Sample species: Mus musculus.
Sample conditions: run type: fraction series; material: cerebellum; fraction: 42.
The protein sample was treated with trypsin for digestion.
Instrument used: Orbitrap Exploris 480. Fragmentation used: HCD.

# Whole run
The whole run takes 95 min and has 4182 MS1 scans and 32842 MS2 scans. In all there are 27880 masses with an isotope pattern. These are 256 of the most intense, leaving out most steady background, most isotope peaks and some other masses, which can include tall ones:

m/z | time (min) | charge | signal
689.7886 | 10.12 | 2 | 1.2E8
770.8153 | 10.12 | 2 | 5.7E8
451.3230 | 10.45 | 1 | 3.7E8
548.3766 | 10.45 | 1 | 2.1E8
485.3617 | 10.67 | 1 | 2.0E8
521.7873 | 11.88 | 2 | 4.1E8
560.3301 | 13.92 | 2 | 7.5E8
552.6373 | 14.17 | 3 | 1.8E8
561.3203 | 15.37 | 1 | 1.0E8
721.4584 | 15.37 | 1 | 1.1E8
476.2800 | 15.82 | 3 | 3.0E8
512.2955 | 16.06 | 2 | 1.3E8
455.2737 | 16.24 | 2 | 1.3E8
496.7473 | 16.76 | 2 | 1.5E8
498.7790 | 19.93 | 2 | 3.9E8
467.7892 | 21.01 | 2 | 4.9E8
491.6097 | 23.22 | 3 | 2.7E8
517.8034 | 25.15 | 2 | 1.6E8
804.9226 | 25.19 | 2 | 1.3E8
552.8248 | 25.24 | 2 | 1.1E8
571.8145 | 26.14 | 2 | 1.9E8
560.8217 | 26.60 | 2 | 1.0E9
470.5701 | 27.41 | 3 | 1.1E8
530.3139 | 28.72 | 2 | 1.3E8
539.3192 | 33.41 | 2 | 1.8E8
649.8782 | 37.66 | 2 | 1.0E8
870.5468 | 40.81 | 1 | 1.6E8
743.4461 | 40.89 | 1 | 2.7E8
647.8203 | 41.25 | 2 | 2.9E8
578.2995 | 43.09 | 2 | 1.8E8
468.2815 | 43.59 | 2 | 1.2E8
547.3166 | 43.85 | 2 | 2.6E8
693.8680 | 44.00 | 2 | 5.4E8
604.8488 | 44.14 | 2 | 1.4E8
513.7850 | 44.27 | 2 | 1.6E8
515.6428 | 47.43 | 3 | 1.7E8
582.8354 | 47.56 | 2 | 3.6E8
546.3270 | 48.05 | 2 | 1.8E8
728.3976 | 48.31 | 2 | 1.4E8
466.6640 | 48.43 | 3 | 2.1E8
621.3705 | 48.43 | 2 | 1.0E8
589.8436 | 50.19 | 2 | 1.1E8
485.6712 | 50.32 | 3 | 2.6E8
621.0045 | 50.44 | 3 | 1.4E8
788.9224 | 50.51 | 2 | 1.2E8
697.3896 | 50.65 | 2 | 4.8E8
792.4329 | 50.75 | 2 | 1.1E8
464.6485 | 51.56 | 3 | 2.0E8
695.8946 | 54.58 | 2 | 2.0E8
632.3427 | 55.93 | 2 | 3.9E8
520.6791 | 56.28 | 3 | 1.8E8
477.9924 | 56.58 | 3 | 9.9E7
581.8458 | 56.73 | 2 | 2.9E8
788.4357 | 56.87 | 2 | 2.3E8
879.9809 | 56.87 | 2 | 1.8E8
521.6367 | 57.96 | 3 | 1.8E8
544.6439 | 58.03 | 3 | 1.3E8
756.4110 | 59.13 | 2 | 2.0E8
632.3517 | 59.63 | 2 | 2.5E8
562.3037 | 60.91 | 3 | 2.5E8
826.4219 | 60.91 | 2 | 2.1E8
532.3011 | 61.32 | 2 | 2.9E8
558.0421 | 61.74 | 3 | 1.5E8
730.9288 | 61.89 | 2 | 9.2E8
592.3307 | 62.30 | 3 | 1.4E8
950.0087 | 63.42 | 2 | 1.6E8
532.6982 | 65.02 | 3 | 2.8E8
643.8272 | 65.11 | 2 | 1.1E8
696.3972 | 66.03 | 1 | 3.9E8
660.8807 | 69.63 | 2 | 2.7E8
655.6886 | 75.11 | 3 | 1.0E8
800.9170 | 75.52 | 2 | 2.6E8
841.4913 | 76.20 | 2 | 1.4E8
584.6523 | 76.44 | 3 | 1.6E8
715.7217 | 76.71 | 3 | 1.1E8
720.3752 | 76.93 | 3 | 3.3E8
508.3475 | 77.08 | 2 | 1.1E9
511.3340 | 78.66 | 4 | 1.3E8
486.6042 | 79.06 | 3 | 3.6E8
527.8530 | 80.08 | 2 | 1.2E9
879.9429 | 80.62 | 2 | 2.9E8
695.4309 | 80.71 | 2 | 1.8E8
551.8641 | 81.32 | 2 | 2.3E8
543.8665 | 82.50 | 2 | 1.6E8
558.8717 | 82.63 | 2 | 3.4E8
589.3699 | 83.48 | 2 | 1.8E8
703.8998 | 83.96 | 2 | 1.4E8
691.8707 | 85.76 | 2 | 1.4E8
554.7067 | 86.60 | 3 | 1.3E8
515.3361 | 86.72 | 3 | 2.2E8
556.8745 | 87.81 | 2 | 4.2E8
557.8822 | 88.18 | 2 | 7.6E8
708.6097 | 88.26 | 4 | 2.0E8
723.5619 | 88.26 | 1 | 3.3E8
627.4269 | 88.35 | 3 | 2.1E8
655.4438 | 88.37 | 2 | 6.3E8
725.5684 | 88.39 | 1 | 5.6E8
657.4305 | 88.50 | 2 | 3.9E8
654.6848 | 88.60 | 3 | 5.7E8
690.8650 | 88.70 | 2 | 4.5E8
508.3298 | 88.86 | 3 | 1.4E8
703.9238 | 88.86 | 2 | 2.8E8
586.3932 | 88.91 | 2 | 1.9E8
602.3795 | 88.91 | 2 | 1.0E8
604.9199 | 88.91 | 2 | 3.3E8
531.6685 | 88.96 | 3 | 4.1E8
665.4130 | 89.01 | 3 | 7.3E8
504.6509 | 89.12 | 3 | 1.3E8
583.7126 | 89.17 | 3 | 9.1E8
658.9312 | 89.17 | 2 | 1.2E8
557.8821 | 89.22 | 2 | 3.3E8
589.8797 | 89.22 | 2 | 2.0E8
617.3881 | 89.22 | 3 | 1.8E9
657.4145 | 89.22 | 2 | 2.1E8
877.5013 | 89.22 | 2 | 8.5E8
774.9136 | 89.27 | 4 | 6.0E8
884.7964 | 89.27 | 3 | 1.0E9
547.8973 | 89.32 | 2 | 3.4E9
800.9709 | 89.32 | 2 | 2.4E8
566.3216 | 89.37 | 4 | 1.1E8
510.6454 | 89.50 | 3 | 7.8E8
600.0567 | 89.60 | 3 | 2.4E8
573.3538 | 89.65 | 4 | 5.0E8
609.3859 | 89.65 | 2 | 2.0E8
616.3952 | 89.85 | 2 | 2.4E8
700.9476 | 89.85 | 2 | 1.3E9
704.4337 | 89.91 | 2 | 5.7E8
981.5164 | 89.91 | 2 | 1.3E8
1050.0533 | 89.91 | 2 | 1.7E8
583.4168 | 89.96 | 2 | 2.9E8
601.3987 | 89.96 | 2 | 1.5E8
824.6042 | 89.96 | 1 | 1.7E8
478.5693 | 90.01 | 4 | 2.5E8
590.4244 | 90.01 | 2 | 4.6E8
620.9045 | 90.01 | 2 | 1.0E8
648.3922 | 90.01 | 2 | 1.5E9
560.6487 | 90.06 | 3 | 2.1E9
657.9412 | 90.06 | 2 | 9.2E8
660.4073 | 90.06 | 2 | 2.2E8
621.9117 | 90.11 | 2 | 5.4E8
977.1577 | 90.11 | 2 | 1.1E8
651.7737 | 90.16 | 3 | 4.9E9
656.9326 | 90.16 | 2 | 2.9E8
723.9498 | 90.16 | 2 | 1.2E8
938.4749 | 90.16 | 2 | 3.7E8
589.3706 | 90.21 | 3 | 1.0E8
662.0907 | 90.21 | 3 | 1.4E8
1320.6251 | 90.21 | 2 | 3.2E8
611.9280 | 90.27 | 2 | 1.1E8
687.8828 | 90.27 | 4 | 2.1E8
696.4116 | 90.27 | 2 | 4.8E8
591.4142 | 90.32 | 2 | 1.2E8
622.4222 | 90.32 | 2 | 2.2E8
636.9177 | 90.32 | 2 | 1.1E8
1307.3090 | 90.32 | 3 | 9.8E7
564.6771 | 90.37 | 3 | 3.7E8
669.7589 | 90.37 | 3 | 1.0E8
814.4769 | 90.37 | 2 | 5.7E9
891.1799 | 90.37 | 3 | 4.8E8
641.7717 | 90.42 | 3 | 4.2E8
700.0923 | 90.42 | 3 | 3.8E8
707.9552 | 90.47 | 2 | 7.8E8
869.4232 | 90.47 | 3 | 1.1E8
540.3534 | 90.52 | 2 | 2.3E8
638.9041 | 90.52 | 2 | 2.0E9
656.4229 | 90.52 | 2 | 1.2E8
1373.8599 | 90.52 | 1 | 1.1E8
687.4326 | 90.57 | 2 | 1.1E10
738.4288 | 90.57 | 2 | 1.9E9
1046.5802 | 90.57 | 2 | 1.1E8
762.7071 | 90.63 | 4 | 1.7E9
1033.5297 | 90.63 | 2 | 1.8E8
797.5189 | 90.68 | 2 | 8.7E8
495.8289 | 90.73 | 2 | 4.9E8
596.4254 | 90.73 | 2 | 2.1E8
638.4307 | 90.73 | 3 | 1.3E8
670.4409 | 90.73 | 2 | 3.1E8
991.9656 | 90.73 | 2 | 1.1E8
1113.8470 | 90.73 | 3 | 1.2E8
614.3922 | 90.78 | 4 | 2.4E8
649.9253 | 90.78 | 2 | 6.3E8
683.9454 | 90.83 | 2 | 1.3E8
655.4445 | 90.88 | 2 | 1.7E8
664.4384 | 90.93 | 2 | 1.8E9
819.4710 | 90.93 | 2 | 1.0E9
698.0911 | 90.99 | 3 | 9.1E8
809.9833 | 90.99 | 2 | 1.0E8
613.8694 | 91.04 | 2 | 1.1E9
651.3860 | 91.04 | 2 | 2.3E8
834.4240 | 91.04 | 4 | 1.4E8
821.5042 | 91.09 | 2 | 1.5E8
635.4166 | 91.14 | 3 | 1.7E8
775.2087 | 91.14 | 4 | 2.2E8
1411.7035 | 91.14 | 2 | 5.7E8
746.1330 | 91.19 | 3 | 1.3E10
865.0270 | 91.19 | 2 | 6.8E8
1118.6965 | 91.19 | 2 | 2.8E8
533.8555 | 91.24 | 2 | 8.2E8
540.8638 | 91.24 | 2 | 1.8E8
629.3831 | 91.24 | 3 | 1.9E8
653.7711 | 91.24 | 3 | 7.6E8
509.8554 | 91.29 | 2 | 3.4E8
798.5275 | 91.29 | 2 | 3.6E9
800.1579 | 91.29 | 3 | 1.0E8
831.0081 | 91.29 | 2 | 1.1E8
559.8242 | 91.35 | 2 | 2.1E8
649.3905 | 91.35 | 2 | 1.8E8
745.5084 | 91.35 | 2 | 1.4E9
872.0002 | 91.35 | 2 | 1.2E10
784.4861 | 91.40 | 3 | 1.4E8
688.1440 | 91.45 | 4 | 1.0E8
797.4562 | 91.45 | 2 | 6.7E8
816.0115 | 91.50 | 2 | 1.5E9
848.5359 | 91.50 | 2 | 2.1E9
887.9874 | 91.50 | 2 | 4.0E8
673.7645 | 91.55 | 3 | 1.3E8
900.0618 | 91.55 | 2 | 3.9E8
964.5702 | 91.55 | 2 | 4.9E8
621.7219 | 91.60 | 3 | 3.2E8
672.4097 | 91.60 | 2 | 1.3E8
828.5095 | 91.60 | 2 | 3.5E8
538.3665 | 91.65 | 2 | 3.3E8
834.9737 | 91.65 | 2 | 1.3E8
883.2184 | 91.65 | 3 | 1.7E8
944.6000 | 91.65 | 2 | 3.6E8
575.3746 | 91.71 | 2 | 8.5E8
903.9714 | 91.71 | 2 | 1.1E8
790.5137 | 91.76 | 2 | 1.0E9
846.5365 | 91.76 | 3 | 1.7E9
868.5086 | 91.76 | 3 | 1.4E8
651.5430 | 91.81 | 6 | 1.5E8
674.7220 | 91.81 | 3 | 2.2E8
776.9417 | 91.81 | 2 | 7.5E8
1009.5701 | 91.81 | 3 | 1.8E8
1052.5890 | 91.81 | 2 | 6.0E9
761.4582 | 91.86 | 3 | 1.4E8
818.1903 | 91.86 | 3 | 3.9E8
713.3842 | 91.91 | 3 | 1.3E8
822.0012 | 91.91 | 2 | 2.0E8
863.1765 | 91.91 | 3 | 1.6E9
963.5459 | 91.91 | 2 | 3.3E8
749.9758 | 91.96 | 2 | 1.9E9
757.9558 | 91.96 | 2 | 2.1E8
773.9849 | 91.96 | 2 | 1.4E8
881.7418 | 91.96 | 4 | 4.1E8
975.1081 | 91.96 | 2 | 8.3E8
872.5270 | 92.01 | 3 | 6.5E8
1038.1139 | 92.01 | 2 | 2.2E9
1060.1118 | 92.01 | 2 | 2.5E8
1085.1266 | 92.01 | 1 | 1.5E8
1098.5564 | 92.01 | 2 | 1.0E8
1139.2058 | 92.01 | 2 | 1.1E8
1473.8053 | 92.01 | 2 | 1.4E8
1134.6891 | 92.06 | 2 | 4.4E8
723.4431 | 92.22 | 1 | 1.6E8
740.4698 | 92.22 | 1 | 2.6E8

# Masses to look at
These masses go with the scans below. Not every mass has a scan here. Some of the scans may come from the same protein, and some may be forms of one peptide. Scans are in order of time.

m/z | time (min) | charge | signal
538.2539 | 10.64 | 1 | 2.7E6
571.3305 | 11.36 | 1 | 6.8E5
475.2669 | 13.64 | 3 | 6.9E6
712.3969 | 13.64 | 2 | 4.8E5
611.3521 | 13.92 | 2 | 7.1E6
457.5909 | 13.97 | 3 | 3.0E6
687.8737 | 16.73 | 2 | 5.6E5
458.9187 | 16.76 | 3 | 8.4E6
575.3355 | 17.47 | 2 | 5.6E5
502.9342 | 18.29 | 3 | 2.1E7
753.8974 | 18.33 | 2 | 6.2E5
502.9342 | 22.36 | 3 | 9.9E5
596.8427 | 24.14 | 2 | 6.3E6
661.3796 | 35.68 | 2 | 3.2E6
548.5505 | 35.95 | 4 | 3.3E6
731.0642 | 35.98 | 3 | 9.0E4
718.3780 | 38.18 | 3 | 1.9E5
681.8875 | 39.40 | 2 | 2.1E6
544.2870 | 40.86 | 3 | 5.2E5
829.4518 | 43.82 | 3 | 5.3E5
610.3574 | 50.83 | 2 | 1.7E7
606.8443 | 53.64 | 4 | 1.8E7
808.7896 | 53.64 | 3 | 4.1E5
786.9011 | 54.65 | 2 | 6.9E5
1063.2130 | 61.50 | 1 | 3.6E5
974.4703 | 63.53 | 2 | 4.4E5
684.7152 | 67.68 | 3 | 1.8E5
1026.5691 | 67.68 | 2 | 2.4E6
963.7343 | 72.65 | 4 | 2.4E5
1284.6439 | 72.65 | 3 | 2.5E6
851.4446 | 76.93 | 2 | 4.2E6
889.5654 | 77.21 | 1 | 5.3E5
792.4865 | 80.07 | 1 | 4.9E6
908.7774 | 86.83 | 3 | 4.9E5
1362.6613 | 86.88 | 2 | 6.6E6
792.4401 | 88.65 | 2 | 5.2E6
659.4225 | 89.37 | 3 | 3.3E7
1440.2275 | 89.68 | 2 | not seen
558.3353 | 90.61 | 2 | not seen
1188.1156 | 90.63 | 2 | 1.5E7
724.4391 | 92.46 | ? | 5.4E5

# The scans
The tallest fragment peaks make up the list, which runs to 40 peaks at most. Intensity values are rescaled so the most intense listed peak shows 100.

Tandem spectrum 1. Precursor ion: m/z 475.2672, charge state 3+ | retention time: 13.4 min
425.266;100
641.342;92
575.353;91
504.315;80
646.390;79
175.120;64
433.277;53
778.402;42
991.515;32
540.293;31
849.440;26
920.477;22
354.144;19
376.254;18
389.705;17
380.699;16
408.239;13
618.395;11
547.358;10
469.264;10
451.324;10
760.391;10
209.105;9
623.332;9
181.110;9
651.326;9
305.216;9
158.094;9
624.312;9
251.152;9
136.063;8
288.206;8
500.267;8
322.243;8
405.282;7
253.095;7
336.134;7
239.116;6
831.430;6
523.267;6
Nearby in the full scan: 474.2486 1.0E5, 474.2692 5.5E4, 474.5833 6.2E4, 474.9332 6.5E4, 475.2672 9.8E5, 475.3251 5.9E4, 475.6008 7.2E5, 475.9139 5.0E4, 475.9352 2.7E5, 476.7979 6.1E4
Matched peaks:
158.094 y1-17
175.120 y1
181.110 int. AH-28
209.105 int. AH
239.116 int. HT
251.152 int. HL
253.095 int. DH
288.206 y2
305.216 whole tag
336.134 int. HTD-18
354.144 int. HTD
380.699 y6-18^2
389.705 y6^2
405.282 a1
408.239 y3-17
425.266 y3
433.277 b1
469.264 precursor-18^3
500.267 b7^2
504.315 b2
523.267 y4-17
540.293 y4
547.358 a3
575.353 b3
618.395 a4
623.332 y5-18
624.312 y5-17
641.342 y5
646.390 b4
760.391 y6-18
778.402 y6
831.430 y7-18
849.440 y7
920.477 y8
991.515 y9
Call: (tmtpro)-QAAAHTDHLR (0.99)
From: MICOS complex subunit Mic60 (Immt, Q8CAQ8)

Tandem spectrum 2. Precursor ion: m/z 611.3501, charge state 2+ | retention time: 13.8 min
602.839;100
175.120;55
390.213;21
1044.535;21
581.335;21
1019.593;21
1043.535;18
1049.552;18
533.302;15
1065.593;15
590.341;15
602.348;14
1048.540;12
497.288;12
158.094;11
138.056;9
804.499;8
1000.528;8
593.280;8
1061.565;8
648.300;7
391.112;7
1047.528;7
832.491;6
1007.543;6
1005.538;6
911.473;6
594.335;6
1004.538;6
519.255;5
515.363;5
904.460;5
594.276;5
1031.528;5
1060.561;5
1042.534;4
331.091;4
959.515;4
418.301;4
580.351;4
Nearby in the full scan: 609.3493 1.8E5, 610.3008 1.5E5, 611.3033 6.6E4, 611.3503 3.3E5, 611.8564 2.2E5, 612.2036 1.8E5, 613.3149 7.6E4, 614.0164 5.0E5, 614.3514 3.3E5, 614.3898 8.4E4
Matched peaks:
158.094 y1-17
175.120 y1
390.213 y4
418.301 b1
519.255 y5
602.348 precursor-18^2
602.839 precursor-17^2
648.300 y6
804.499 a4
832.491 b4
959.515 b6-17
Call: (tmtpro)-IREESGAR (0.99)
From: Poly(rC)-binding protein 1 (Pcbp1, P60335)

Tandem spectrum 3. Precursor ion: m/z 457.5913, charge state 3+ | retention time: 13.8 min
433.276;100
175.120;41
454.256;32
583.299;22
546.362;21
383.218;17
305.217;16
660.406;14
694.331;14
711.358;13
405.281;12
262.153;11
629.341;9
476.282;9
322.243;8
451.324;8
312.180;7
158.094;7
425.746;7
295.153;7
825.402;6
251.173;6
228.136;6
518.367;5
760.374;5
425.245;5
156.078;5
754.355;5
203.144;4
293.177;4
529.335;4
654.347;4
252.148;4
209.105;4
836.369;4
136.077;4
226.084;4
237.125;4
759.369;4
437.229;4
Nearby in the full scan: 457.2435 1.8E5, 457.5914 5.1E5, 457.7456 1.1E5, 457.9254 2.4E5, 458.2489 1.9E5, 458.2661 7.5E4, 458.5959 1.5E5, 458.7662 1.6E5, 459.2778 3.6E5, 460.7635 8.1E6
Matched peaks:
158.094 y1-17
175.120 y1
209.105 int. AH
228.136 int. IN
295.153 y2-17
305.217 whole tag
312.180 y2
383.218 y3
405.281 a1
433.276 b1
437.229 y4-17
454.256 y4
518.367 a2
529.335 b2-17
546.362 b2
583.299 y5
660.406 b3
694.331 y6-17
711.358 y6
825.402 y7
Call: (tmtpro)-QINQEAAHR (0.99)
From: E3 ubiquitin-protein ligase NEDD4-like (Nedd4l, Q8CFI0)

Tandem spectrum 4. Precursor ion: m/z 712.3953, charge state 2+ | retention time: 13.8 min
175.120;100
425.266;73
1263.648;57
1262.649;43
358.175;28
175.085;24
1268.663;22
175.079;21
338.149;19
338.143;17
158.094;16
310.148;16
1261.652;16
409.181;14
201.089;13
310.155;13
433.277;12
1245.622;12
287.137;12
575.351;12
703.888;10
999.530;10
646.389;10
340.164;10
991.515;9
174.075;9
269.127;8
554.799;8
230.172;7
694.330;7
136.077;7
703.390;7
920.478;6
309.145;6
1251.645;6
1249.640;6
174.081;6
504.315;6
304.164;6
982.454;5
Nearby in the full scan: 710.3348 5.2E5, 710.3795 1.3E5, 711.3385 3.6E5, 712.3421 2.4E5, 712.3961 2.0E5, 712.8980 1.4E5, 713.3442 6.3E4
The same neutral mass as scan 1, at another charge and at about the same time. Recurring here: that scan's b1, b2, b3, b4, y1, y3, y8 and y9.
Matched peaks:
158.094 y1-17
175.120 y1
310.155 int. AHT
425.266 y3
433.277 b1
504.315 b2
575.351 b3
646.389 b4
703.390 precursor-18^2
703.888 precursor-17^2
920.478 y8
991.515 y9
999.530 b7
Call: (tmtpro)-QAAAHTDHLR (0.99)
From: MICOS complex subunit Mic60 (Immt, Q8CAQ8)

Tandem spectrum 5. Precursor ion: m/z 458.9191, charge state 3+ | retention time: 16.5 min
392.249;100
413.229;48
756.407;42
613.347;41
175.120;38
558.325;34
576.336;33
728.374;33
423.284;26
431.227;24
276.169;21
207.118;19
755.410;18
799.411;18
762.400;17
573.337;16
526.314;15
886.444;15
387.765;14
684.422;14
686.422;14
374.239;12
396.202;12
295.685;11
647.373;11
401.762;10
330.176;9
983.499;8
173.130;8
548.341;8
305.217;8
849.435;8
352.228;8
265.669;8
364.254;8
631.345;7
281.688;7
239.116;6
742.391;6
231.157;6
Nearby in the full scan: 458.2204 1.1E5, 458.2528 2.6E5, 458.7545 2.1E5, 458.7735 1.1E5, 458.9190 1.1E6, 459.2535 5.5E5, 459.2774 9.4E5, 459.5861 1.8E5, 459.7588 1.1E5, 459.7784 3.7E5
Matched peaks:
175.120 y1
207.118 y3^2
239.116 int. HT
276.169 y2
305.217 whole tag
364.254 a1
392.249 b1
396.202 y3-17
413.229 y3
526.314 y4
548.341 a3
558.325 b3-18
576.336 b3
613.347 y5
647.373 b4
728.374 y6
762.400 b5
799.411 y7
849.435 b6
886.444 y8
983.499 y9
Call: (tmtpro)-SPSADSIHTR (0.99)
From: Phosphatidylinositide phosphatase SAC2 (Inpp5f, Q8CDA1)

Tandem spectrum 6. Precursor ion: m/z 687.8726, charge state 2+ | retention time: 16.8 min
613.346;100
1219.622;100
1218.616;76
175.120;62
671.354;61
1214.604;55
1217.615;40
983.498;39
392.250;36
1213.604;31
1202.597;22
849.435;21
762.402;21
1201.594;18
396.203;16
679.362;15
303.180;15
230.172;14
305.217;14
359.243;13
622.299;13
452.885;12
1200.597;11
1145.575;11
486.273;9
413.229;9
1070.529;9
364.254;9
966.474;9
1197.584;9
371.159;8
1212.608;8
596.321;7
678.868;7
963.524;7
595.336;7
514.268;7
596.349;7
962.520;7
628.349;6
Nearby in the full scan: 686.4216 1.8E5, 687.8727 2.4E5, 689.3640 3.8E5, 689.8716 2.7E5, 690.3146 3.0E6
The same neutral mass as scan 5, in a different charge state and at about the same time. The peaks in common include scan 5's b1, b5, b6, y1, y3, y5 and y9.
Matched peaks:
175.120 y1
305.217 whole tag
364.254 a1
371.159 int. PSAD
392.250 b1
396.203 y3-17
413.229 y3
595.336 y5-18
596.321 y5-17
613.346 y5
678.868 precursor-18^2
679.362 precursor-17^2
762.402 b5
849.435 b6
962.520 b7
963.524 b7 iso1
966.474 y9-17
983.498 y9
Call: (tmtpro)-SPSADSIHTR (0.99)
From: Phosphatidylinositide phosphatase SAC2 (Inpp5f, Q8CDA1)

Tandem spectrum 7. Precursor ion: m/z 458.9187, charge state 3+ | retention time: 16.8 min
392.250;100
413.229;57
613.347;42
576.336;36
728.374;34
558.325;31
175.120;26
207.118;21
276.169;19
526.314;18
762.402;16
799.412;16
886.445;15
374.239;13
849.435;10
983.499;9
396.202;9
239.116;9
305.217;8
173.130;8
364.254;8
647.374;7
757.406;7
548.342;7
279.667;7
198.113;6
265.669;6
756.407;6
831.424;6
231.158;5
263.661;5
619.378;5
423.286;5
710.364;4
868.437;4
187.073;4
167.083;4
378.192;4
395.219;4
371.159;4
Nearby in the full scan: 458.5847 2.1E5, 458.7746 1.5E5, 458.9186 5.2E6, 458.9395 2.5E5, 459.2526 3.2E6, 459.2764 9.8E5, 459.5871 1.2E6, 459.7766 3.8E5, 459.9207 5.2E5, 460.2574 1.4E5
Same precursor as scan 5 and at about the same time. Shared peaks include scan 5's y3, y3^2, y4, y5, y6, y7, y8 and y9.
Matched peaks:
175.120 y1
187.073 int. AD
198.113 y3-18^2
207.118 y3^2
239.116 int. HT
263.661 y4^2
276.169 y2
305.217 whole tag
364.254 a1
371.159 int. PSAD
392.250 b1
395.219 y3-18
396.202 y3-17
413.229 y3
526.314 y4
548.342 a3
558.325 b3-18
576.336 b3
613.347 y5
619.378 a4
647.374 b4
710.364 y6-18
728.374 y6
762.402 b5
799.412 y7
831.424 b6-18
849.435 b6
868.437 y8-18
886.445 y8
983.499 y9
Call: (tmtpro)-SPSADSIHTR (0.99)
From: Phosphatidylinositide phosphatase SAC2 (Inpp5f, Q8CDA1)

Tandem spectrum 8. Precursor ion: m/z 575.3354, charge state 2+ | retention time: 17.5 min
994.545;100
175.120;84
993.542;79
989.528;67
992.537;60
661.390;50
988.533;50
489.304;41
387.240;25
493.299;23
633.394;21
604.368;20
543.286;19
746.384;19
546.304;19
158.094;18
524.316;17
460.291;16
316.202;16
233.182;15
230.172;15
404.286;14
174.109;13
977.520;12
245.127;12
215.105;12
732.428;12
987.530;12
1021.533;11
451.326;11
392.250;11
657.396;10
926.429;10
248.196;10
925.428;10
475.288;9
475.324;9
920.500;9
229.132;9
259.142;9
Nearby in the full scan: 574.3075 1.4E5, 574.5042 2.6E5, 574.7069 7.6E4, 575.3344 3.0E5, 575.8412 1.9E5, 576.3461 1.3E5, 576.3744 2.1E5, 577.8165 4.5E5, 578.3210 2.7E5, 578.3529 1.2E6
Matched peaks:
158.094 y1-17
175.120 y1
229.132 y2-17
404.286 b1
475.324 b2
546.304 y5
604.368 b3
732.428 b4
746.384 y7
Call: (tmtpro)-VAEQTAAR (0.99)
From: Exosome complex component 10 (Exosc10, P56960)

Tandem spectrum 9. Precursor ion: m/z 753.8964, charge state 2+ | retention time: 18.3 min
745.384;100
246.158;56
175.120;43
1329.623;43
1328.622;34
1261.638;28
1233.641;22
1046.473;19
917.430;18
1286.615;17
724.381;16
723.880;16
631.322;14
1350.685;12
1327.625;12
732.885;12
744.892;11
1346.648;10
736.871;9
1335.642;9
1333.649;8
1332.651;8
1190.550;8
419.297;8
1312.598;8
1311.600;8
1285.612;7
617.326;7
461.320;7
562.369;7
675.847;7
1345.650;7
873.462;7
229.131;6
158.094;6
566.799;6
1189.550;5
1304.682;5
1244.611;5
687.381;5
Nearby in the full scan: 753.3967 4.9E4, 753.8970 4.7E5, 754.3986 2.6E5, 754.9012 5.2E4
Matched peaks:
158.094 y1-17
175.120 y1
229.131 y2-17
246.158 y2
461.320 b1
562.369 a2
566.799 b7^2
631.322 b8^2
687.381 b4-17
744.892 precursor-18^2
745.384 precursor-17^2
873.462 b5-17
917.430 y8
1046.473 y9
1233.641 a8
1244.611 b8-17
1261.638 b8
Call: (tmtpro)-REGGWQNEAR (0.99)
From: SH3 and multiple ankyrin repeat domains protein 1 (Shank1, D3YZU1)

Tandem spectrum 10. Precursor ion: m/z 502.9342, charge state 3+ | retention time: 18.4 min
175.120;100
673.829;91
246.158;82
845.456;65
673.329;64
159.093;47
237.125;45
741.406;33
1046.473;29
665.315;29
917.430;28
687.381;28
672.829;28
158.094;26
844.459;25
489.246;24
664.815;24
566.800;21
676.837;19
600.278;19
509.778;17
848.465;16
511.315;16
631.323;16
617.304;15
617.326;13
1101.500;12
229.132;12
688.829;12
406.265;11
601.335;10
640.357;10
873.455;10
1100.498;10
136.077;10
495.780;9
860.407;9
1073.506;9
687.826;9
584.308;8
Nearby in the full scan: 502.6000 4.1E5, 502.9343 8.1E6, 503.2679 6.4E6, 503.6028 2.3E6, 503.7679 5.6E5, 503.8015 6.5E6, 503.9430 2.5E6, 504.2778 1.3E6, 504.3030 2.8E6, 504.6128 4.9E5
The same neutral mass as scan 9, at another charge and at about the same time. Recurring here: that scan's b7^2, b8^2, y1, y2, y8 and y9.
Matched peaks:
158.094 y1-17
159.093 imm W
175.120 y1
229.132 y2-17
246.158 y2
489.246 y4
509.778 b6^2
566.800 b7^2
600.278 y5-17
617.304 y5
631.323 b8^2
687.381 b4-17
860.407 y7
873.455 b5-17
917.430 y8
1046.473 y9
Call: (tmtpro)-REGGWQNEAR (0.99)
From: SH3 and multiple ankyrin repeat domains protein 1 (Shank1, D3YZU1)

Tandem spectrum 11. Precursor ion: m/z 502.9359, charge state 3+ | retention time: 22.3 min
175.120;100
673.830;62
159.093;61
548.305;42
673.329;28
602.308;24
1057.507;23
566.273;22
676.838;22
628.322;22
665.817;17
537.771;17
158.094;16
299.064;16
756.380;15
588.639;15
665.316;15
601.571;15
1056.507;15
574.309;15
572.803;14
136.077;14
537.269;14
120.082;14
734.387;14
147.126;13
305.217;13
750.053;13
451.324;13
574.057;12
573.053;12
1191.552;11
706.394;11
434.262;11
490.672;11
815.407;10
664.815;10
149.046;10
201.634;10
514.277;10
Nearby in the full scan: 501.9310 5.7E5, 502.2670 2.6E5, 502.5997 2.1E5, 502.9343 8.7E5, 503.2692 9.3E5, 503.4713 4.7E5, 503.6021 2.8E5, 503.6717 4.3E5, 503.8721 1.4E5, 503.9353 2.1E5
Matched peaks:
158.094 y1-17
159.093 imm W
175.120 y1
201.634 y3^2
305.217 whole tag
434.262 b1
514.277 y4-17
537.269 y9^2
537.771 y9^2 iso1
548.305 b3
628.322 y5-17
706.394 a4
734.387 b4
756.380 y6-17
1056.507 y9-17
Call: (tmtpro)-EGGWQNEARR (0.99)
From: SH3 and multiple ankyrin repeat domains protein 1 (Shank1, D3YZU1)

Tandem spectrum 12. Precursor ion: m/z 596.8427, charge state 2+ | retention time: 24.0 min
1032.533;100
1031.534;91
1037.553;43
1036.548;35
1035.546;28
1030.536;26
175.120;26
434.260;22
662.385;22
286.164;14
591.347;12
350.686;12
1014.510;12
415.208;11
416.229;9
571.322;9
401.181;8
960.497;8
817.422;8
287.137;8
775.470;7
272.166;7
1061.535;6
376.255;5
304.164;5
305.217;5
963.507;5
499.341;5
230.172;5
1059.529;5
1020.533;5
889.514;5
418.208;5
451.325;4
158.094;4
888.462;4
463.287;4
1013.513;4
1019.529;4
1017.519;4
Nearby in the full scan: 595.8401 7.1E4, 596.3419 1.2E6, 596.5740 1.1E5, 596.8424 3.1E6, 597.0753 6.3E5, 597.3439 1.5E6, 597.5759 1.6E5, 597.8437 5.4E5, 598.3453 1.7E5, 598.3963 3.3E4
Matched peaks:
158.094 y1-17
175.120 y1
287.137 y2-17
304.164 y2
305.217 whole tag
376.255 b1
401.181 y3-17
418.208 y3
463.287 b2
591.347 b3
662.385 b4
775.470 b5
817.422 y7
889.514 b6
Call: (tmtpro)-ASQALNER (0.90)
From: Syntaxin-binding protein 6 (Stxbp6, Q8R3T5)

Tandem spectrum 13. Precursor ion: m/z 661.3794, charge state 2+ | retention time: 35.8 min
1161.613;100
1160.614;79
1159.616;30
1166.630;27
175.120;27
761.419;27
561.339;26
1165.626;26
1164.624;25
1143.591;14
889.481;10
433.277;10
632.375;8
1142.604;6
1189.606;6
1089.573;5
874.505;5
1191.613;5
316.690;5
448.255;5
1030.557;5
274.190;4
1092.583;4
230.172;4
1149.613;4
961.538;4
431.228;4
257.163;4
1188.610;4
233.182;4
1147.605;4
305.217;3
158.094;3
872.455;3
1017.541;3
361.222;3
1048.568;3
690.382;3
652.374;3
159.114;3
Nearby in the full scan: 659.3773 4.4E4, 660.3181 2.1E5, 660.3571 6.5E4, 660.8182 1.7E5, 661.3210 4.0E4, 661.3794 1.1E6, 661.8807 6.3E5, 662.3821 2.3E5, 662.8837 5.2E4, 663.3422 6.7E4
Matched peaks:
158.094 y1-17
175.120 y1
257.163 y2-17
274.190 y2
305.217 whole tag
361.222 y3
431.228 y4-17
433.277 b1
448.255 y4
561.339 b2
632.375 b3
652.374 precursor-18^2
690.382 y6
761.419 b4
872.455 y8-17
874.505 b5
889.481 y8
961.538 b6
1030.557 b7-18
1048.568 b7
Call: (tmtpro)-QQAELSSVR (0.99)
From: Pleckstrin homology domain containing, family A member 5 (Plekha5, E9Q6H8)

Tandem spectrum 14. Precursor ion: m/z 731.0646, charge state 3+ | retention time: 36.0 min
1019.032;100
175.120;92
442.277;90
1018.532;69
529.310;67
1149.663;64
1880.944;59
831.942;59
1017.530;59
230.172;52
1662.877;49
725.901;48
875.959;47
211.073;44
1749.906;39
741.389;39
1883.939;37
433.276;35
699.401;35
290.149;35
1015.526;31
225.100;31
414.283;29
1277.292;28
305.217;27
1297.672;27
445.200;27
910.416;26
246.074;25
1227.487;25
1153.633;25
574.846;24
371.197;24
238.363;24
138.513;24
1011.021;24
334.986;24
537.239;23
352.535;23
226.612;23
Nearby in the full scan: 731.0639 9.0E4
Matched peaks:
175.120 y1
290.149 y2
305.217 whole tag
371.197 b4^2
414.283 a1
442.277 b1
529.310 b2
725.901 y10^2
741.389 b4
831.942 y12^2
1149.663 y7
1662.877 y12
1749.906 y13
Call: (tmtpro)-HSPDTAEGQLK(tmtpro)EDR (0.90)
From: Rapamycin-insensitive companion of mTOR (Rictor, Q6QI06)

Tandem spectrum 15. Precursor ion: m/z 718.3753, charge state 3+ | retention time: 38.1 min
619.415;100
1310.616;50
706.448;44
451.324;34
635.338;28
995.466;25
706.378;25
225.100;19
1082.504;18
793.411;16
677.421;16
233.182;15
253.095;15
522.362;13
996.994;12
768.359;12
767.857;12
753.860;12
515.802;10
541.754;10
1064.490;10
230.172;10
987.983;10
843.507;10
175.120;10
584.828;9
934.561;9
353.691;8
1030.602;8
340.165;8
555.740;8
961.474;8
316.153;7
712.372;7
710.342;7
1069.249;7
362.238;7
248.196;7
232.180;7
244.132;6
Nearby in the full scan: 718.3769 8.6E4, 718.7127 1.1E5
Matched peaks:
225.100 int. HS
253.095 int. DH
316.153 int. DSI
362.238 b1
451.324 y1
522.362 y2
619.415 y3
635.338 b4
706.378 b5
706.448 y4
712.372 precursor-18^3
767.857 b13^2
768.359 b13^2 iso1
793.411 b6
843.507 y5
995.466 b8
1064.490 b9-18
1082.504 b9
1310.616 b11
Call: (tmtpro)-GSGEASSDSIDHSPAK(tmtpro) (0.99)
From: Histone-lysine N-methyltransferase SUV39H2 (Suv39h2, Q9EQQ0)

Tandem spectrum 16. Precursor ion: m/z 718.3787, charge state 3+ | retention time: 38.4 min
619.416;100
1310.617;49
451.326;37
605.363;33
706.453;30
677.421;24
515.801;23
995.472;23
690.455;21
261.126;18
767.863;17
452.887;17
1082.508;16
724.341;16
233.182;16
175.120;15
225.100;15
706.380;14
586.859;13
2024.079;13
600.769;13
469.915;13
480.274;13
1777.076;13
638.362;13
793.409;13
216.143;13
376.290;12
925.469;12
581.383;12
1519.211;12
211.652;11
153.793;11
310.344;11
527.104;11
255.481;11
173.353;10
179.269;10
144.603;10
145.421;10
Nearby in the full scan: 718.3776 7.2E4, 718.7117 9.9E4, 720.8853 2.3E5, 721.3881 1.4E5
The same precursor as scan 15 and at about the same time. Shared peaks include scan 15's b6, b8, b9, b11, b13^2, y1, y3 and y4.
Matched peaks:
225.100 int. HS
451.326 y1
619.416 y3
706.380 b5
706.453 y4
724.341 b12^2
767.863 b13^2
793.409 b6
995.472 b8
1082.508 b9
1310.617 b11
Call: (tmtpro)-GSGEASSDSIDHSPAK(tmtpro) (0.99)
From: Histone-lysine N-methyltransferase SUV39H2 (Suv39h2, Q9EQQ0)

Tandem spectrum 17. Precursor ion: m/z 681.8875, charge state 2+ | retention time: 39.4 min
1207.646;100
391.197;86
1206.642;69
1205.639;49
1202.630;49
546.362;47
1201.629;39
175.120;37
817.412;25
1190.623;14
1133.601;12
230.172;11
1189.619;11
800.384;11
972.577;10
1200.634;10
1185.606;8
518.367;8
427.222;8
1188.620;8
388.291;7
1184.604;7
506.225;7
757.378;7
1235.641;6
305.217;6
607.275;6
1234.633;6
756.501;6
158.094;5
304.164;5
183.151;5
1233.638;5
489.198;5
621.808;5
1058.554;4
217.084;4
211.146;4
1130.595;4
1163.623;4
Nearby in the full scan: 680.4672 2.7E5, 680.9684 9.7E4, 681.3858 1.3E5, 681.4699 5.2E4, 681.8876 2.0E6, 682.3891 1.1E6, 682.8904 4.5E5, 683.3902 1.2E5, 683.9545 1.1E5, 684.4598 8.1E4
Matched peaks:
158.094 y1-17
175.120 y1
304.164 y2
305.217 whole tag
391.197 y3
427.222 int. PLTD
489.198 y4-17
506.225 y4
518.367 a2
546.362 b2
607.275 y5
756.501 b4
800.384 y7-17
817.412 y7
972.577 b6
Call: (ac)-AK(tmtpro)PLTDSER (0.99)
From: Glycogen phosphorylase, brain form (Pygb, Q8CI94)

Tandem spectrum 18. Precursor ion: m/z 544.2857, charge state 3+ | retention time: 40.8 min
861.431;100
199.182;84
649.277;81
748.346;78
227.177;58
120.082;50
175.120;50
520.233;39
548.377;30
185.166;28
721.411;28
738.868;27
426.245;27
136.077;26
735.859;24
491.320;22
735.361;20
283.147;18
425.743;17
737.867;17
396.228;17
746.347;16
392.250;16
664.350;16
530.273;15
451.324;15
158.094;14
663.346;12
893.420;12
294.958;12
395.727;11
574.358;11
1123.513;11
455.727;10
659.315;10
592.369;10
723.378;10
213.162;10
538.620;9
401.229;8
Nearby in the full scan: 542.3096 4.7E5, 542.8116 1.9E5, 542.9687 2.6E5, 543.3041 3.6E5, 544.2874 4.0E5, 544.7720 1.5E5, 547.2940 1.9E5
Matched peaks:
120.082 imm F
158.094 y1-17
175.120 y1
392.250 b1
401.229 y3-17
455.727 y7^2
491.320 b2
530.273 y4-17
574.358 b3-18
592.369 b3
659.315 y5-17
721.411 b4
746.347 y6-17
893.420 y7-17
1123.513 y9-17
Call: (tmtpro)-SVTEFSEESRR (0.99)
From: Serine/threonine-protein kinase RIO2 (Riok2, Q9CQS5)

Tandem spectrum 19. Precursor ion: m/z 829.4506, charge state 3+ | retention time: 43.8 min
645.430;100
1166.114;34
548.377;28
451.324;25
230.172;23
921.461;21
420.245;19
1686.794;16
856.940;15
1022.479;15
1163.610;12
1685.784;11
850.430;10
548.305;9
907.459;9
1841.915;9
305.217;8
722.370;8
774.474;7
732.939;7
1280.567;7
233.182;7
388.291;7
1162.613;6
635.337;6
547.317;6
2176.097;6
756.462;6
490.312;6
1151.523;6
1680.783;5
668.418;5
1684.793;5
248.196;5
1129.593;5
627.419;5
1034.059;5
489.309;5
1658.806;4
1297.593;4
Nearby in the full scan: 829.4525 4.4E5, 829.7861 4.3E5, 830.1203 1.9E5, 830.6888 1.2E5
Matched peaks:
305.217 whole tag
420.245 b1
451.324 y1
548.305 b2
548.377 y2
627.419 y3-18
635.337 b3
645.430 y3
668.418 y6^2
722.370 b4
732.939 y7^2
756.462 y4-18
774.474 y4
850.430 b5
856.940 b10^2
907.459 b6
921.461 b11^2
1022.479 b7
1034.059 y13^2
1151.523 b8
1280.567 b9
1841.915 b11
Call: (tmtpro)-DQSSQGDEEK(tmtpro)EPPK(tmtpro) (0.99)
From: KN motif and ankyrin repeat domain-containing protein 4 (Kank4, Q6P9J5)

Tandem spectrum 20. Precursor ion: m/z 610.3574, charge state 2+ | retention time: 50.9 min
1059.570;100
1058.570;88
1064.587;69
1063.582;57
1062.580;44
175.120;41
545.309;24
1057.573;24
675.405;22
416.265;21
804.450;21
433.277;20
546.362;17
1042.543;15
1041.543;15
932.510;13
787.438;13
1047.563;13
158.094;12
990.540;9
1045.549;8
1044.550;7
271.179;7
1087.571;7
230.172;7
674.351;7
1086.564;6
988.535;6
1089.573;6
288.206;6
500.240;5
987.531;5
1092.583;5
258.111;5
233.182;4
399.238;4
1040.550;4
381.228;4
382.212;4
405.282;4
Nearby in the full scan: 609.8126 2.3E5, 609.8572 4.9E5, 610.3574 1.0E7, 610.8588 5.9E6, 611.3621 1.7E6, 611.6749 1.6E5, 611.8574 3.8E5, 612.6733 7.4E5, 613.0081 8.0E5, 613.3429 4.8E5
Matched peaks:
158.094 y1-17
175.120 y1
271.179 y2-17
288.206 y2
399.238 y3-17
405.282 a1
416.265 y3
433.277 b1
500.240 int. LEEQ
545.309 y4
546.362 b2
674.351 y5
675.405 b3
787.438 y6
804.450 b4
932.510 b5
Call: (tmtpro)-QLEEQLR (0.99)
From: Tropomyosin 1, alpha (Tpm1, Q8BP43)

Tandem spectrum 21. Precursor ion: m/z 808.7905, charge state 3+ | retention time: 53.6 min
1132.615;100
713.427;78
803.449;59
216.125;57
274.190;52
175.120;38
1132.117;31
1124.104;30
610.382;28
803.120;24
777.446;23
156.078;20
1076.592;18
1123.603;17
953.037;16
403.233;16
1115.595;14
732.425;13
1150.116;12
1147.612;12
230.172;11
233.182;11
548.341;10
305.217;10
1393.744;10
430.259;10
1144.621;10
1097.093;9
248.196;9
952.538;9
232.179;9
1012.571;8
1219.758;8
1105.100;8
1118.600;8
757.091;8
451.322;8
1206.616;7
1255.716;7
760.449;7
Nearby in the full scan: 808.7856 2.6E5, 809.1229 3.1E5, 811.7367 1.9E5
Matched peaks:
175.120 y1
274.190 y2
305.217 whole tag
403.233 y3
610.382 y7^2
803.120 precursor-17^3
803.449 precursor-17^3 iso1
952.538 y13^2
953.037 y13^2 iso1
1219.758 y7
Call: (tmtpro)-SEIQAEQDRK(tmtpro)VEEVR (0.90)
From: MICOS complex subunit Mic60 (Immt, Q8CAQ8)

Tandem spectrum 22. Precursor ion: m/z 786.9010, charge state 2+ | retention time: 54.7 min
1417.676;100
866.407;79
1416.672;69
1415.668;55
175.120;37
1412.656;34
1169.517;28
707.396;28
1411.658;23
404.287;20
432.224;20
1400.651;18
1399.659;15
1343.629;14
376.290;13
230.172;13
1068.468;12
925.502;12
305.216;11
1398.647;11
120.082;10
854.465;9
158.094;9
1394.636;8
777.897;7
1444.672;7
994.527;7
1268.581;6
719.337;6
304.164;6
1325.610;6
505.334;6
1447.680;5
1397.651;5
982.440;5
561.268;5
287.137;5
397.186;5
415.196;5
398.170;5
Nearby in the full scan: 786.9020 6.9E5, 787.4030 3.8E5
Matched peaks:
120.082 imm F
158.094 y1-17
175.120 y1
287.137 y2-17
304.164 y2
305.216 whole tag
376.290 a1
404.287 b1
415.196 y3-17
432.224 y3
505.334 b2
561.268 y4
707.396 b4
719.337 y6
777.897 precursor-18^2
854.465 b5
866.407 y7
925.502 b6
994.527 b7-18
1068.468 y9
1169.517 y10
Call: (tmtpro)-VTSDFASEQER (0.99)
From: Nesprin-2 (Syne2, Q6ZWQ0)

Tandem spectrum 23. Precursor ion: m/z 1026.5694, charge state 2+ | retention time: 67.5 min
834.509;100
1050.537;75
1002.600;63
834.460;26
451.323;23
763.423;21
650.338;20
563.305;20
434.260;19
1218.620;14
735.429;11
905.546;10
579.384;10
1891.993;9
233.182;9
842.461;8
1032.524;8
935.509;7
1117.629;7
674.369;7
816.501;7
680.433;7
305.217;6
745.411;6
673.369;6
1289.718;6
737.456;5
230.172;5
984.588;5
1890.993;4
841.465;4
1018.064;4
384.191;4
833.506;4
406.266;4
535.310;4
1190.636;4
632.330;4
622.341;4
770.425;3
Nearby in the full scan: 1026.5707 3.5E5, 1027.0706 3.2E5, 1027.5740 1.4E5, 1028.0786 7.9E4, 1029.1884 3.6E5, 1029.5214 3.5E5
Matched peaks:
305.217 whole tag
384.191 int. PGTQ
406.266 a1
434.260 b1
451.323 y1
535.310 a2
563.305 b2
579.384 y2
622.341 a3
632.330 b3-18
650.338 b3
680.433 y3
735.429 a4
737.456 y4
763.423 b4
816.501 y5-18
834.460 b5
834.509 y5
905.546 y6
935.509 b6
984.588 y7-18
1002.600 y7
1018.064 precursor-17^2
1032.524 b7-18
1050.537 b7
1117.629 y8
1190.636 a9
1218.620 b9
1289.718 y10
Call: (tmtpro)-EESLATDPAPGTQK(tmtpro) (0.99)
From: Isoform 7 of PALM2-AKAP2 fusion protein (Pakap, O54931-7)

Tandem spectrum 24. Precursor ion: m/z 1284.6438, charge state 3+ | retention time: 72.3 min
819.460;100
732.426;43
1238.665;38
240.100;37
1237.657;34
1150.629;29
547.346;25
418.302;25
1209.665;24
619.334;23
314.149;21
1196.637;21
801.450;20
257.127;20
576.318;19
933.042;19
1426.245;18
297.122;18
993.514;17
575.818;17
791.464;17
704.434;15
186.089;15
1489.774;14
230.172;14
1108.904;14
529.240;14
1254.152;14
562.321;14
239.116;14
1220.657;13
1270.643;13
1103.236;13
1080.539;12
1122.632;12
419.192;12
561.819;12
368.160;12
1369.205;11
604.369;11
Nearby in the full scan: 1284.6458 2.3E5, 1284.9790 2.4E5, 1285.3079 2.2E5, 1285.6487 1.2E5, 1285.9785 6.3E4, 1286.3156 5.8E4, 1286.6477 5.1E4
Matched peaks:
186.089 int. GQ
257.127 int. QQ
314.149 int. QQG
418.302 b1
419.192 y4
529.240 y5-18
547.346 b2
575.818 b8^2
576.318 b8^2 iso1
604.369 b3
619.334 b9^2
704.434 a4
732.426 b4
791.464 a5
801.450 b5-18
819.460 b5
1122.632 a8
1150.629 b8
1209.665 a9
1237.657 b9
1238.665 b9 iso1
Call: (tmtpro)-LEGQSPPHSPPK(tmtpro)GPEEDDETIQAEQQQGQS (0.90)
From: Evolutionarily conserved signaling intermediate in Toll pathway, mitochondrial (Ecsit, Q9QZH6)

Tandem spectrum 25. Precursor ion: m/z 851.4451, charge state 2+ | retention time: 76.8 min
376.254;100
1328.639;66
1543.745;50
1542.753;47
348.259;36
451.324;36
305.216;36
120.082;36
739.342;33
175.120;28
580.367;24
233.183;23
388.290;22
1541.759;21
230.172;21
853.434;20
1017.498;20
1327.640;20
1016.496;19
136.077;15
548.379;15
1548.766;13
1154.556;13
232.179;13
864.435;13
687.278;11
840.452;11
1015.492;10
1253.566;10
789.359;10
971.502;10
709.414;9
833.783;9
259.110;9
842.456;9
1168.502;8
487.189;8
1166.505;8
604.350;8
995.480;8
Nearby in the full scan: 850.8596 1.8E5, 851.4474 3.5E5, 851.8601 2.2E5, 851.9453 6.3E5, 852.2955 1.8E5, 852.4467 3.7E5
Matched peaks:
305.216 whole tag
348.259 a1
376.254 b1
451.324 y1
487.189 int. PMEE
580.367 y2
604.350 b3
709.414 y3
840.452 y4
Call: (tmtpro)-APMEEMEEK(tmtpro) (0.99)
From: Protein phosphatase 1 regulatory inhibitor subunit 16B (Ppp1r16b, Q8VHQ3)

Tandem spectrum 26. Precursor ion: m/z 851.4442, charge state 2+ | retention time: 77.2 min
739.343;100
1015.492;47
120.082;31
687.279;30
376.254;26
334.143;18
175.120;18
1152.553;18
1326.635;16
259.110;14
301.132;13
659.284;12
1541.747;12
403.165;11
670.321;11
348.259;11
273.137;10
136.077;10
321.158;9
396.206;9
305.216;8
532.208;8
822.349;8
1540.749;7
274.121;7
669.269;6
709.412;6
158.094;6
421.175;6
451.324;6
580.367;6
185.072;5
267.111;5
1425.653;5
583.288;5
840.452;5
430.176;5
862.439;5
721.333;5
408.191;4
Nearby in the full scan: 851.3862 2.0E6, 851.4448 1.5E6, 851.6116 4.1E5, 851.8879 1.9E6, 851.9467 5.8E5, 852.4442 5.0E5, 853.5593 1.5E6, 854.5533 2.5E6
The same precursor as scan 25 and at about the same time. The peaks in common include scan 25's b1, y1, y2, y3 and y4.
Matched peaks:
305.216 whole tag
348.259 a1
376.254 b1
451.324 y1
580.367 y2
709.412 y3
840.452 y4
862.439 b5
1326.635 y8
Call: (tmtpro)-APMEEMEEK(tmtpro) (0.90)
From: Protein phosphatase 1 regulatory inhibitor subunit 16B (Ppp1r16b, Q8VHQ3)

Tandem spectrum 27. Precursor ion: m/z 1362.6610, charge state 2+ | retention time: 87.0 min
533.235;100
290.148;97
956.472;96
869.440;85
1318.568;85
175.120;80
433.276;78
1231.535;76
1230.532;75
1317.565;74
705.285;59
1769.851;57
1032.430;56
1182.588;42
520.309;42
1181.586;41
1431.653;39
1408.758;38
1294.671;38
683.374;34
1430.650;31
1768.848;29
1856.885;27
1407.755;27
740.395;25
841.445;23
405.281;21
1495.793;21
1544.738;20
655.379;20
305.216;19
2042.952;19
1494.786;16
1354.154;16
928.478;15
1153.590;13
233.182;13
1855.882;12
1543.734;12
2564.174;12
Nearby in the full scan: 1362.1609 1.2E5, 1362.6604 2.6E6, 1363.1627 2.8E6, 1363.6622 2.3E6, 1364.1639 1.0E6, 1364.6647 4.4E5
Matched peaks:
175.120 y1
290.148 y2
305.216 whole tag
405.281 a1
433.276 b1
520.309 b2
533.235 y4
655.379 a3
683.374 b3
705.285 y6
740.395 b4
841.445 a5
869.440 b5
928.478 a6
956.472 b6
1032.430 y9
1153.590 a8
1181.586 b8
1182.588 b8 iso1
1230.532 y11
1231.535 y11 iso1
1294.671 b9
1317.565 y12
1318.568 y12 iso1
1354.154 precursor-17^2
1407.755 b10
1408.758 b10 iso1
1430.650 y13
1431.653 y13 iso1
1494.786 b11
1495.793 b11 iso1
1543.734 y14
1544.738 y14 iso1
1768.848 y16
1769.851 y16 iso1
1855.882 y17
Call: (tmtpro)-QSYGESPQLLSPTPTEGDQDDR (0.99)
From: Isoform 4 of Actin-binding LIM protein 2 (Ablim2, Q8BL65-4) (or a close relative)

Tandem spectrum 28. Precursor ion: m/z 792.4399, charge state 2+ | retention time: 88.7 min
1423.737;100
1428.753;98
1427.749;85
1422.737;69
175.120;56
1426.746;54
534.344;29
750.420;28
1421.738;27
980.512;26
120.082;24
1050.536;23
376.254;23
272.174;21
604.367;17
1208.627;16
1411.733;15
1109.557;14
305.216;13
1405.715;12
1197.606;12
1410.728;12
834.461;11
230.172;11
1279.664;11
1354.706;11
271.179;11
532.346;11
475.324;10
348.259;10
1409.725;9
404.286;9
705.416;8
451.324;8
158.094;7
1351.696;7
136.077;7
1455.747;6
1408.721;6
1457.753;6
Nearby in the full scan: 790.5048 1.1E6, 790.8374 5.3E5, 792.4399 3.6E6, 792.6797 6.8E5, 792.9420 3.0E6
Matched peaks:
120.082 imm F
158.094 y1-17
175.120 y1
271.179 y2-17
305.216 whole tag
348.259 a1
376.254 b1
475.324 b2
534.344 y4
604.367 b3
705.416 b4
750.420 y6
834.461 b5
980.512 y8
1050.536 b7
1109.557 y9
1197.606 b8
1208.627 y10
Call: (tmtpro)-AVETESEFVIR (0.99)
From: Cadherin 19, type 2 (Cdh19, E9Q3A7)

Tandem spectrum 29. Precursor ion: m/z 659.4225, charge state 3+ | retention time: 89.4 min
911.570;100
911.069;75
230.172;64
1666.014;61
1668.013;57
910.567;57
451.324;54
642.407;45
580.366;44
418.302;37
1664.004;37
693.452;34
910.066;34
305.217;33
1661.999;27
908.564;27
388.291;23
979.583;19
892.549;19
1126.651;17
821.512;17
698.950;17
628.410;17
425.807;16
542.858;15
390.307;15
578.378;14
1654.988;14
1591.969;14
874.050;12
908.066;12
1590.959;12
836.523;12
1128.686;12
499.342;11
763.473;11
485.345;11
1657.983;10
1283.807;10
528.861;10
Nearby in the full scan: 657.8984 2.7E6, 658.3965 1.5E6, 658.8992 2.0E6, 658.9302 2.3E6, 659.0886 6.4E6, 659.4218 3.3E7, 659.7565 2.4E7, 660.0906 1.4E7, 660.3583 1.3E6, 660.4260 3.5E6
Matched peaks:
305.217 whole tag
390.307 a1
418.302 b1
425.807 b2^2
451.324 y1
499.342 b3^2
542.858 b4^2
578.378 b5^2
580.366 y2
642.407 b6^2
693.452 y3
698.950 b7^2
763.473 b8^2
821.512 y4
892.549 y5
979.583 y6
1126.651 y7
1283.807 b6
Call: (tmtpro)-LK(tmtpro)FSAQLEK(tmtpro) (0.99)
From: Glycogen phosphorylase, brain form (Pygb, Q8CI94)

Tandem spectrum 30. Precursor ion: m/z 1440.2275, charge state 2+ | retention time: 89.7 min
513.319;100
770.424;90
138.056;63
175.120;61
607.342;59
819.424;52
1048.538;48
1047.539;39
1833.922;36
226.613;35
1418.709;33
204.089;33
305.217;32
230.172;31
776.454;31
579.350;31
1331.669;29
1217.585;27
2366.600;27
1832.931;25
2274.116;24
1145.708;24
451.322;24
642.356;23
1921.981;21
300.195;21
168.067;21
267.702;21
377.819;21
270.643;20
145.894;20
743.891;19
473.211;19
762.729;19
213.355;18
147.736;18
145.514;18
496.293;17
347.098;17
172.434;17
Matched peaks:
175.120 y1
305.217 whole tag
496.293 y4-17
513.319 y4
579.350 a3
607.342 b3
642.356 y5
770.424 y6
819.424 b5
1047.539 b7
1048.538 b7 iso1
1217.585 y11
Call: (tmtpro)-TNSPDLDSQSLSLSSGTDQEPLQR (0.90)
From: Isoform 4 of Actin-binding LIM protein 2 (Ablim2, Q8BL65-4) (or a close relative)

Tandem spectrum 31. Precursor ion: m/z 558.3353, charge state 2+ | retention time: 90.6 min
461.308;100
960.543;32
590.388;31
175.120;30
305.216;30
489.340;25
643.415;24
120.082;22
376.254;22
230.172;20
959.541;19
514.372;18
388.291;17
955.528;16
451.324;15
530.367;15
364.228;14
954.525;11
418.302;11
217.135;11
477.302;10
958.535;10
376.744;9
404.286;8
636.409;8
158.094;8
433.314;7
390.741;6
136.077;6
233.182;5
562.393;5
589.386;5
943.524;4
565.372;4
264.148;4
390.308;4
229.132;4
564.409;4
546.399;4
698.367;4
Matched peaks:
120.082 imm F
158.094 y1-17
175.120 y1
229.132 y2-17
305.216 whole tag
390.308 a1
418.302 b1
565.372 b2
636.409 b3
698.367 y6
Call: (tmtpro)-LFAFSAR (0.95)
From: Anoctamin-8 (Ano8, Q6PB70)

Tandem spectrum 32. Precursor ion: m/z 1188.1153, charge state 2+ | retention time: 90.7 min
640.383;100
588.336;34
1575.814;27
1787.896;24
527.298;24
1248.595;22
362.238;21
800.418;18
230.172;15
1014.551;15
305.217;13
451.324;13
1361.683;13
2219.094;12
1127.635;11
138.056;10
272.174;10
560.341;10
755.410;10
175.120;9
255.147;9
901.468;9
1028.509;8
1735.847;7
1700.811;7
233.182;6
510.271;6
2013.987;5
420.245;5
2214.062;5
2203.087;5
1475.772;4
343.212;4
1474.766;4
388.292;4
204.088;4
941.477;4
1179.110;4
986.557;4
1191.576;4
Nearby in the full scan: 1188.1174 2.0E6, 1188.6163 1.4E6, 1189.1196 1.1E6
Matched peaks:
175.120 y1
255.147 y2-17
272.174 y2
305.217 whole tag
343.212 y3
362.238 b1
510.271 y5-17
527.298 y5
560.341 a3
588.336 b3
640.383 y6
755.410 y7
800.418 b5
901.468 b6
941.477 y9
986.557 a7
1014.551 b7
1028.509 y10
1127.635 b8
1179.110 precursor-18^2
1191.576 y11
1248.595 y12
1361.683 y13
1474.766 y14
1475.772 y14 iso1
1575.814 y15
1735.847 b14
1787.896 y17
2013.987 y19
Call: (tmtpro)-GPEPDTIIGYSGEDLPSAPR (0.99)
From: Neurofascin (Nfasc, Q810U3)

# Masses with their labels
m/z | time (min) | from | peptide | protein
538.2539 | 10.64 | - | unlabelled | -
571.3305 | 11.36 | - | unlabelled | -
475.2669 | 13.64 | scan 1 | (tmtpro)-QAAAHTDHLR | Immt
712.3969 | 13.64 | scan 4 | (tmtpro)-QAAAHTDHLR | Immt
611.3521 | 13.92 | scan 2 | (tmtpro)-IREESGAR | Pcbp1
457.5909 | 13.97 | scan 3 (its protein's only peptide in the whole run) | (tmtpro)-QINQEAAHR | Nedd4l (rests on one peptide)
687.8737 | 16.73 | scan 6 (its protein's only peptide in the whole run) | (tmtpro)-SPSADSIHTR | Inpp5f (rests on one peptide)
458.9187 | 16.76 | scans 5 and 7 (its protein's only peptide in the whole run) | (tmtpro)-SPSADSIHTR | Inpp5f (rests on one peptide)
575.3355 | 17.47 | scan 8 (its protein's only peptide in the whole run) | (tmtpro)-VAEQTAAR | Exosc10 (rests on one peptide)
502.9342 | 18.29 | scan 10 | (tmtpro)-REGGWQNEAR | Shank1
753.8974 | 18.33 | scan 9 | (tmtpro)-REGGWQNEAR | Shank1
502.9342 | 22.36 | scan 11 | (tmtpro)-EGGWQNEARR | Shank1
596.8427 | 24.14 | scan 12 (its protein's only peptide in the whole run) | (tmtpro)-ASQALNER | Stxbp6 (rests on one peptide)
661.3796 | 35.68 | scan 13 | (tmtpro)-QQAELSSVR | Plekha5
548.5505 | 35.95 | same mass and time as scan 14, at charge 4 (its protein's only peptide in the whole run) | (tmtpro)-HSPDTAEGQLK(tmtpro)EDR | Rictor (rests on one peptide)
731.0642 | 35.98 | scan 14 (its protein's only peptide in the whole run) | (tmtpro)-HSPDTAEGQLK(tmtpro)EDR | Rictor (rests on one peptide)
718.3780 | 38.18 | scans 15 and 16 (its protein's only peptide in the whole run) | (tmtpro)-GSGEASSDSIDHSPAK(tmtpro) | Suv39h2 (rests on one peptide)
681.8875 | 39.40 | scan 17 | (ac)-AK(tmtpro)PLTDSER | Pygb
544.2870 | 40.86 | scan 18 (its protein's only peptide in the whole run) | (tmtpro)-SVTEFSEESRR | Riok2 (rests on one peptide)
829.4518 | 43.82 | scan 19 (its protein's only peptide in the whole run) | (tmtpro)-DQSSQGDEEK(tmtpro)EPPK(tmtpro) | Kank4 (rests on one peptide)
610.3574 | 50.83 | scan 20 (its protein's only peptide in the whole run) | (tmtpro)-QLEEQLR | Tpm1 (rests on one peptide)
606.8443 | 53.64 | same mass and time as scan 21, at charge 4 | (tmtpro)-SEIQAEQDRK(tmtpro)VEEVR | Immt
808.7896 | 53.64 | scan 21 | (tmtpro)-SEIQAEQDRK(tmtpro)VEEVR | Immt
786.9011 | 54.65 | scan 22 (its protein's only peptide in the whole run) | (tmtpro)-VTSDFASEQER | Syne2 (rests on one peptide)
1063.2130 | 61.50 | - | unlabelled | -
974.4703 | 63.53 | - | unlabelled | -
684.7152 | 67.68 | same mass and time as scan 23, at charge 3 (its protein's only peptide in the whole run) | (tmtpro)-EESLATDPAPGTQK(tmtpro) | Pakap (rests on one peptide)
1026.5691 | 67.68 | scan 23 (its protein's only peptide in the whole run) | (tmtpro)-EESLATDPAPGTQK(tmtpro) | Pakap (rests on one peptide)
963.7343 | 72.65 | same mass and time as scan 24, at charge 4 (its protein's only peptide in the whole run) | (tmtpro)-LEGQSPPHSPPK(tmtpro)GPEEDDETIQAEQQQGQS | Ecsit (rests on one peptide)
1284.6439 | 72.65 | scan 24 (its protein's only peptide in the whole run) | (tmtpro)-LEGQSPPHSPPK(tmtpro)GPEEDDETIQAEQQQGQS | Ecsit (rests on one peptide)
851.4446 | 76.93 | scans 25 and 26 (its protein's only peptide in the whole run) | (tmtpro)-APMEEMEEK(tmtpro) | Ppp1r16b (rests on one peptide)
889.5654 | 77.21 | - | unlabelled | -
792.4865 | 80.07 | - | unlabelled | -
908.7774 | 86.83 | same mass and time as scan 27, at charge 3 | (tmtpro)-QSYGESPQLLSPTPTEGDQDDR | Ablim2 (or a close relative)
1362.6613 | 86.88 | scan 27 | (tmtpro)-QSYGESPQLLSPTPTEGDQDDR | Ablim2 (or a close relative)
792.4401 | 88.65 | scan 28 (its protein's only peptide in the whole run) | (tmtpro)-AVETESEFVIR | Cdh19 (rests on one peptide)
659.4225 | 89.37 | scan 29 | (tmtpro)-LK(tmtpro)FSAQLEK(tmtpro) | Pygb
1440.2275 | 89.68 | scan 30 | (tmtpro)-TNSPDLDSQSLSLSSGTDQEPLQR | Ablim2 (or a close relative)
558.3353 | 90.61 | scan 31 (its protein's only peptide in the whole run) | (tmtpro)-LFAFSAR | Ano8 (rests on one peptide)
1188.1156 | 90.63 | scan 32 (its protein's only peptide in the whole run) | (tmtpro)-GPEPDTIIGYSGEDLPSAPR | Nfasc (rests on one peptide)
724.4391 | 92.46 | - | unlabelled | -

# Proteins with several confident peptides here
- Scans 1, 4 and 21: 2 peptides of MICOS complex subunit Mic60 (Immt, Q8CAQ8). These scans cover residues 457-471 and 485-494 of its 757 residues.
- Scans 9, 10 and 11: 2 peptides of SH3 and multiple ankyrin repeat domains protein 1 (Shank1, D3YZU1). These scans cover residues 1246-1256 of its 2167 residues.
- Scans 17 and 29: 2 peptides of Glycogen phosphorylase, brain form (Pygb, Q8CI94). These scans cover residues 2-10 and 544-552 of its 843 residues.
- Scans 27 and 30: 2 peptides of Isoform 4 of Actin-binding LIM protein 2 (Ablim2, Q8BL65-4). These scans cover residues 346-367 and 519-542 of its 617 residues. Each could also come from a close relative.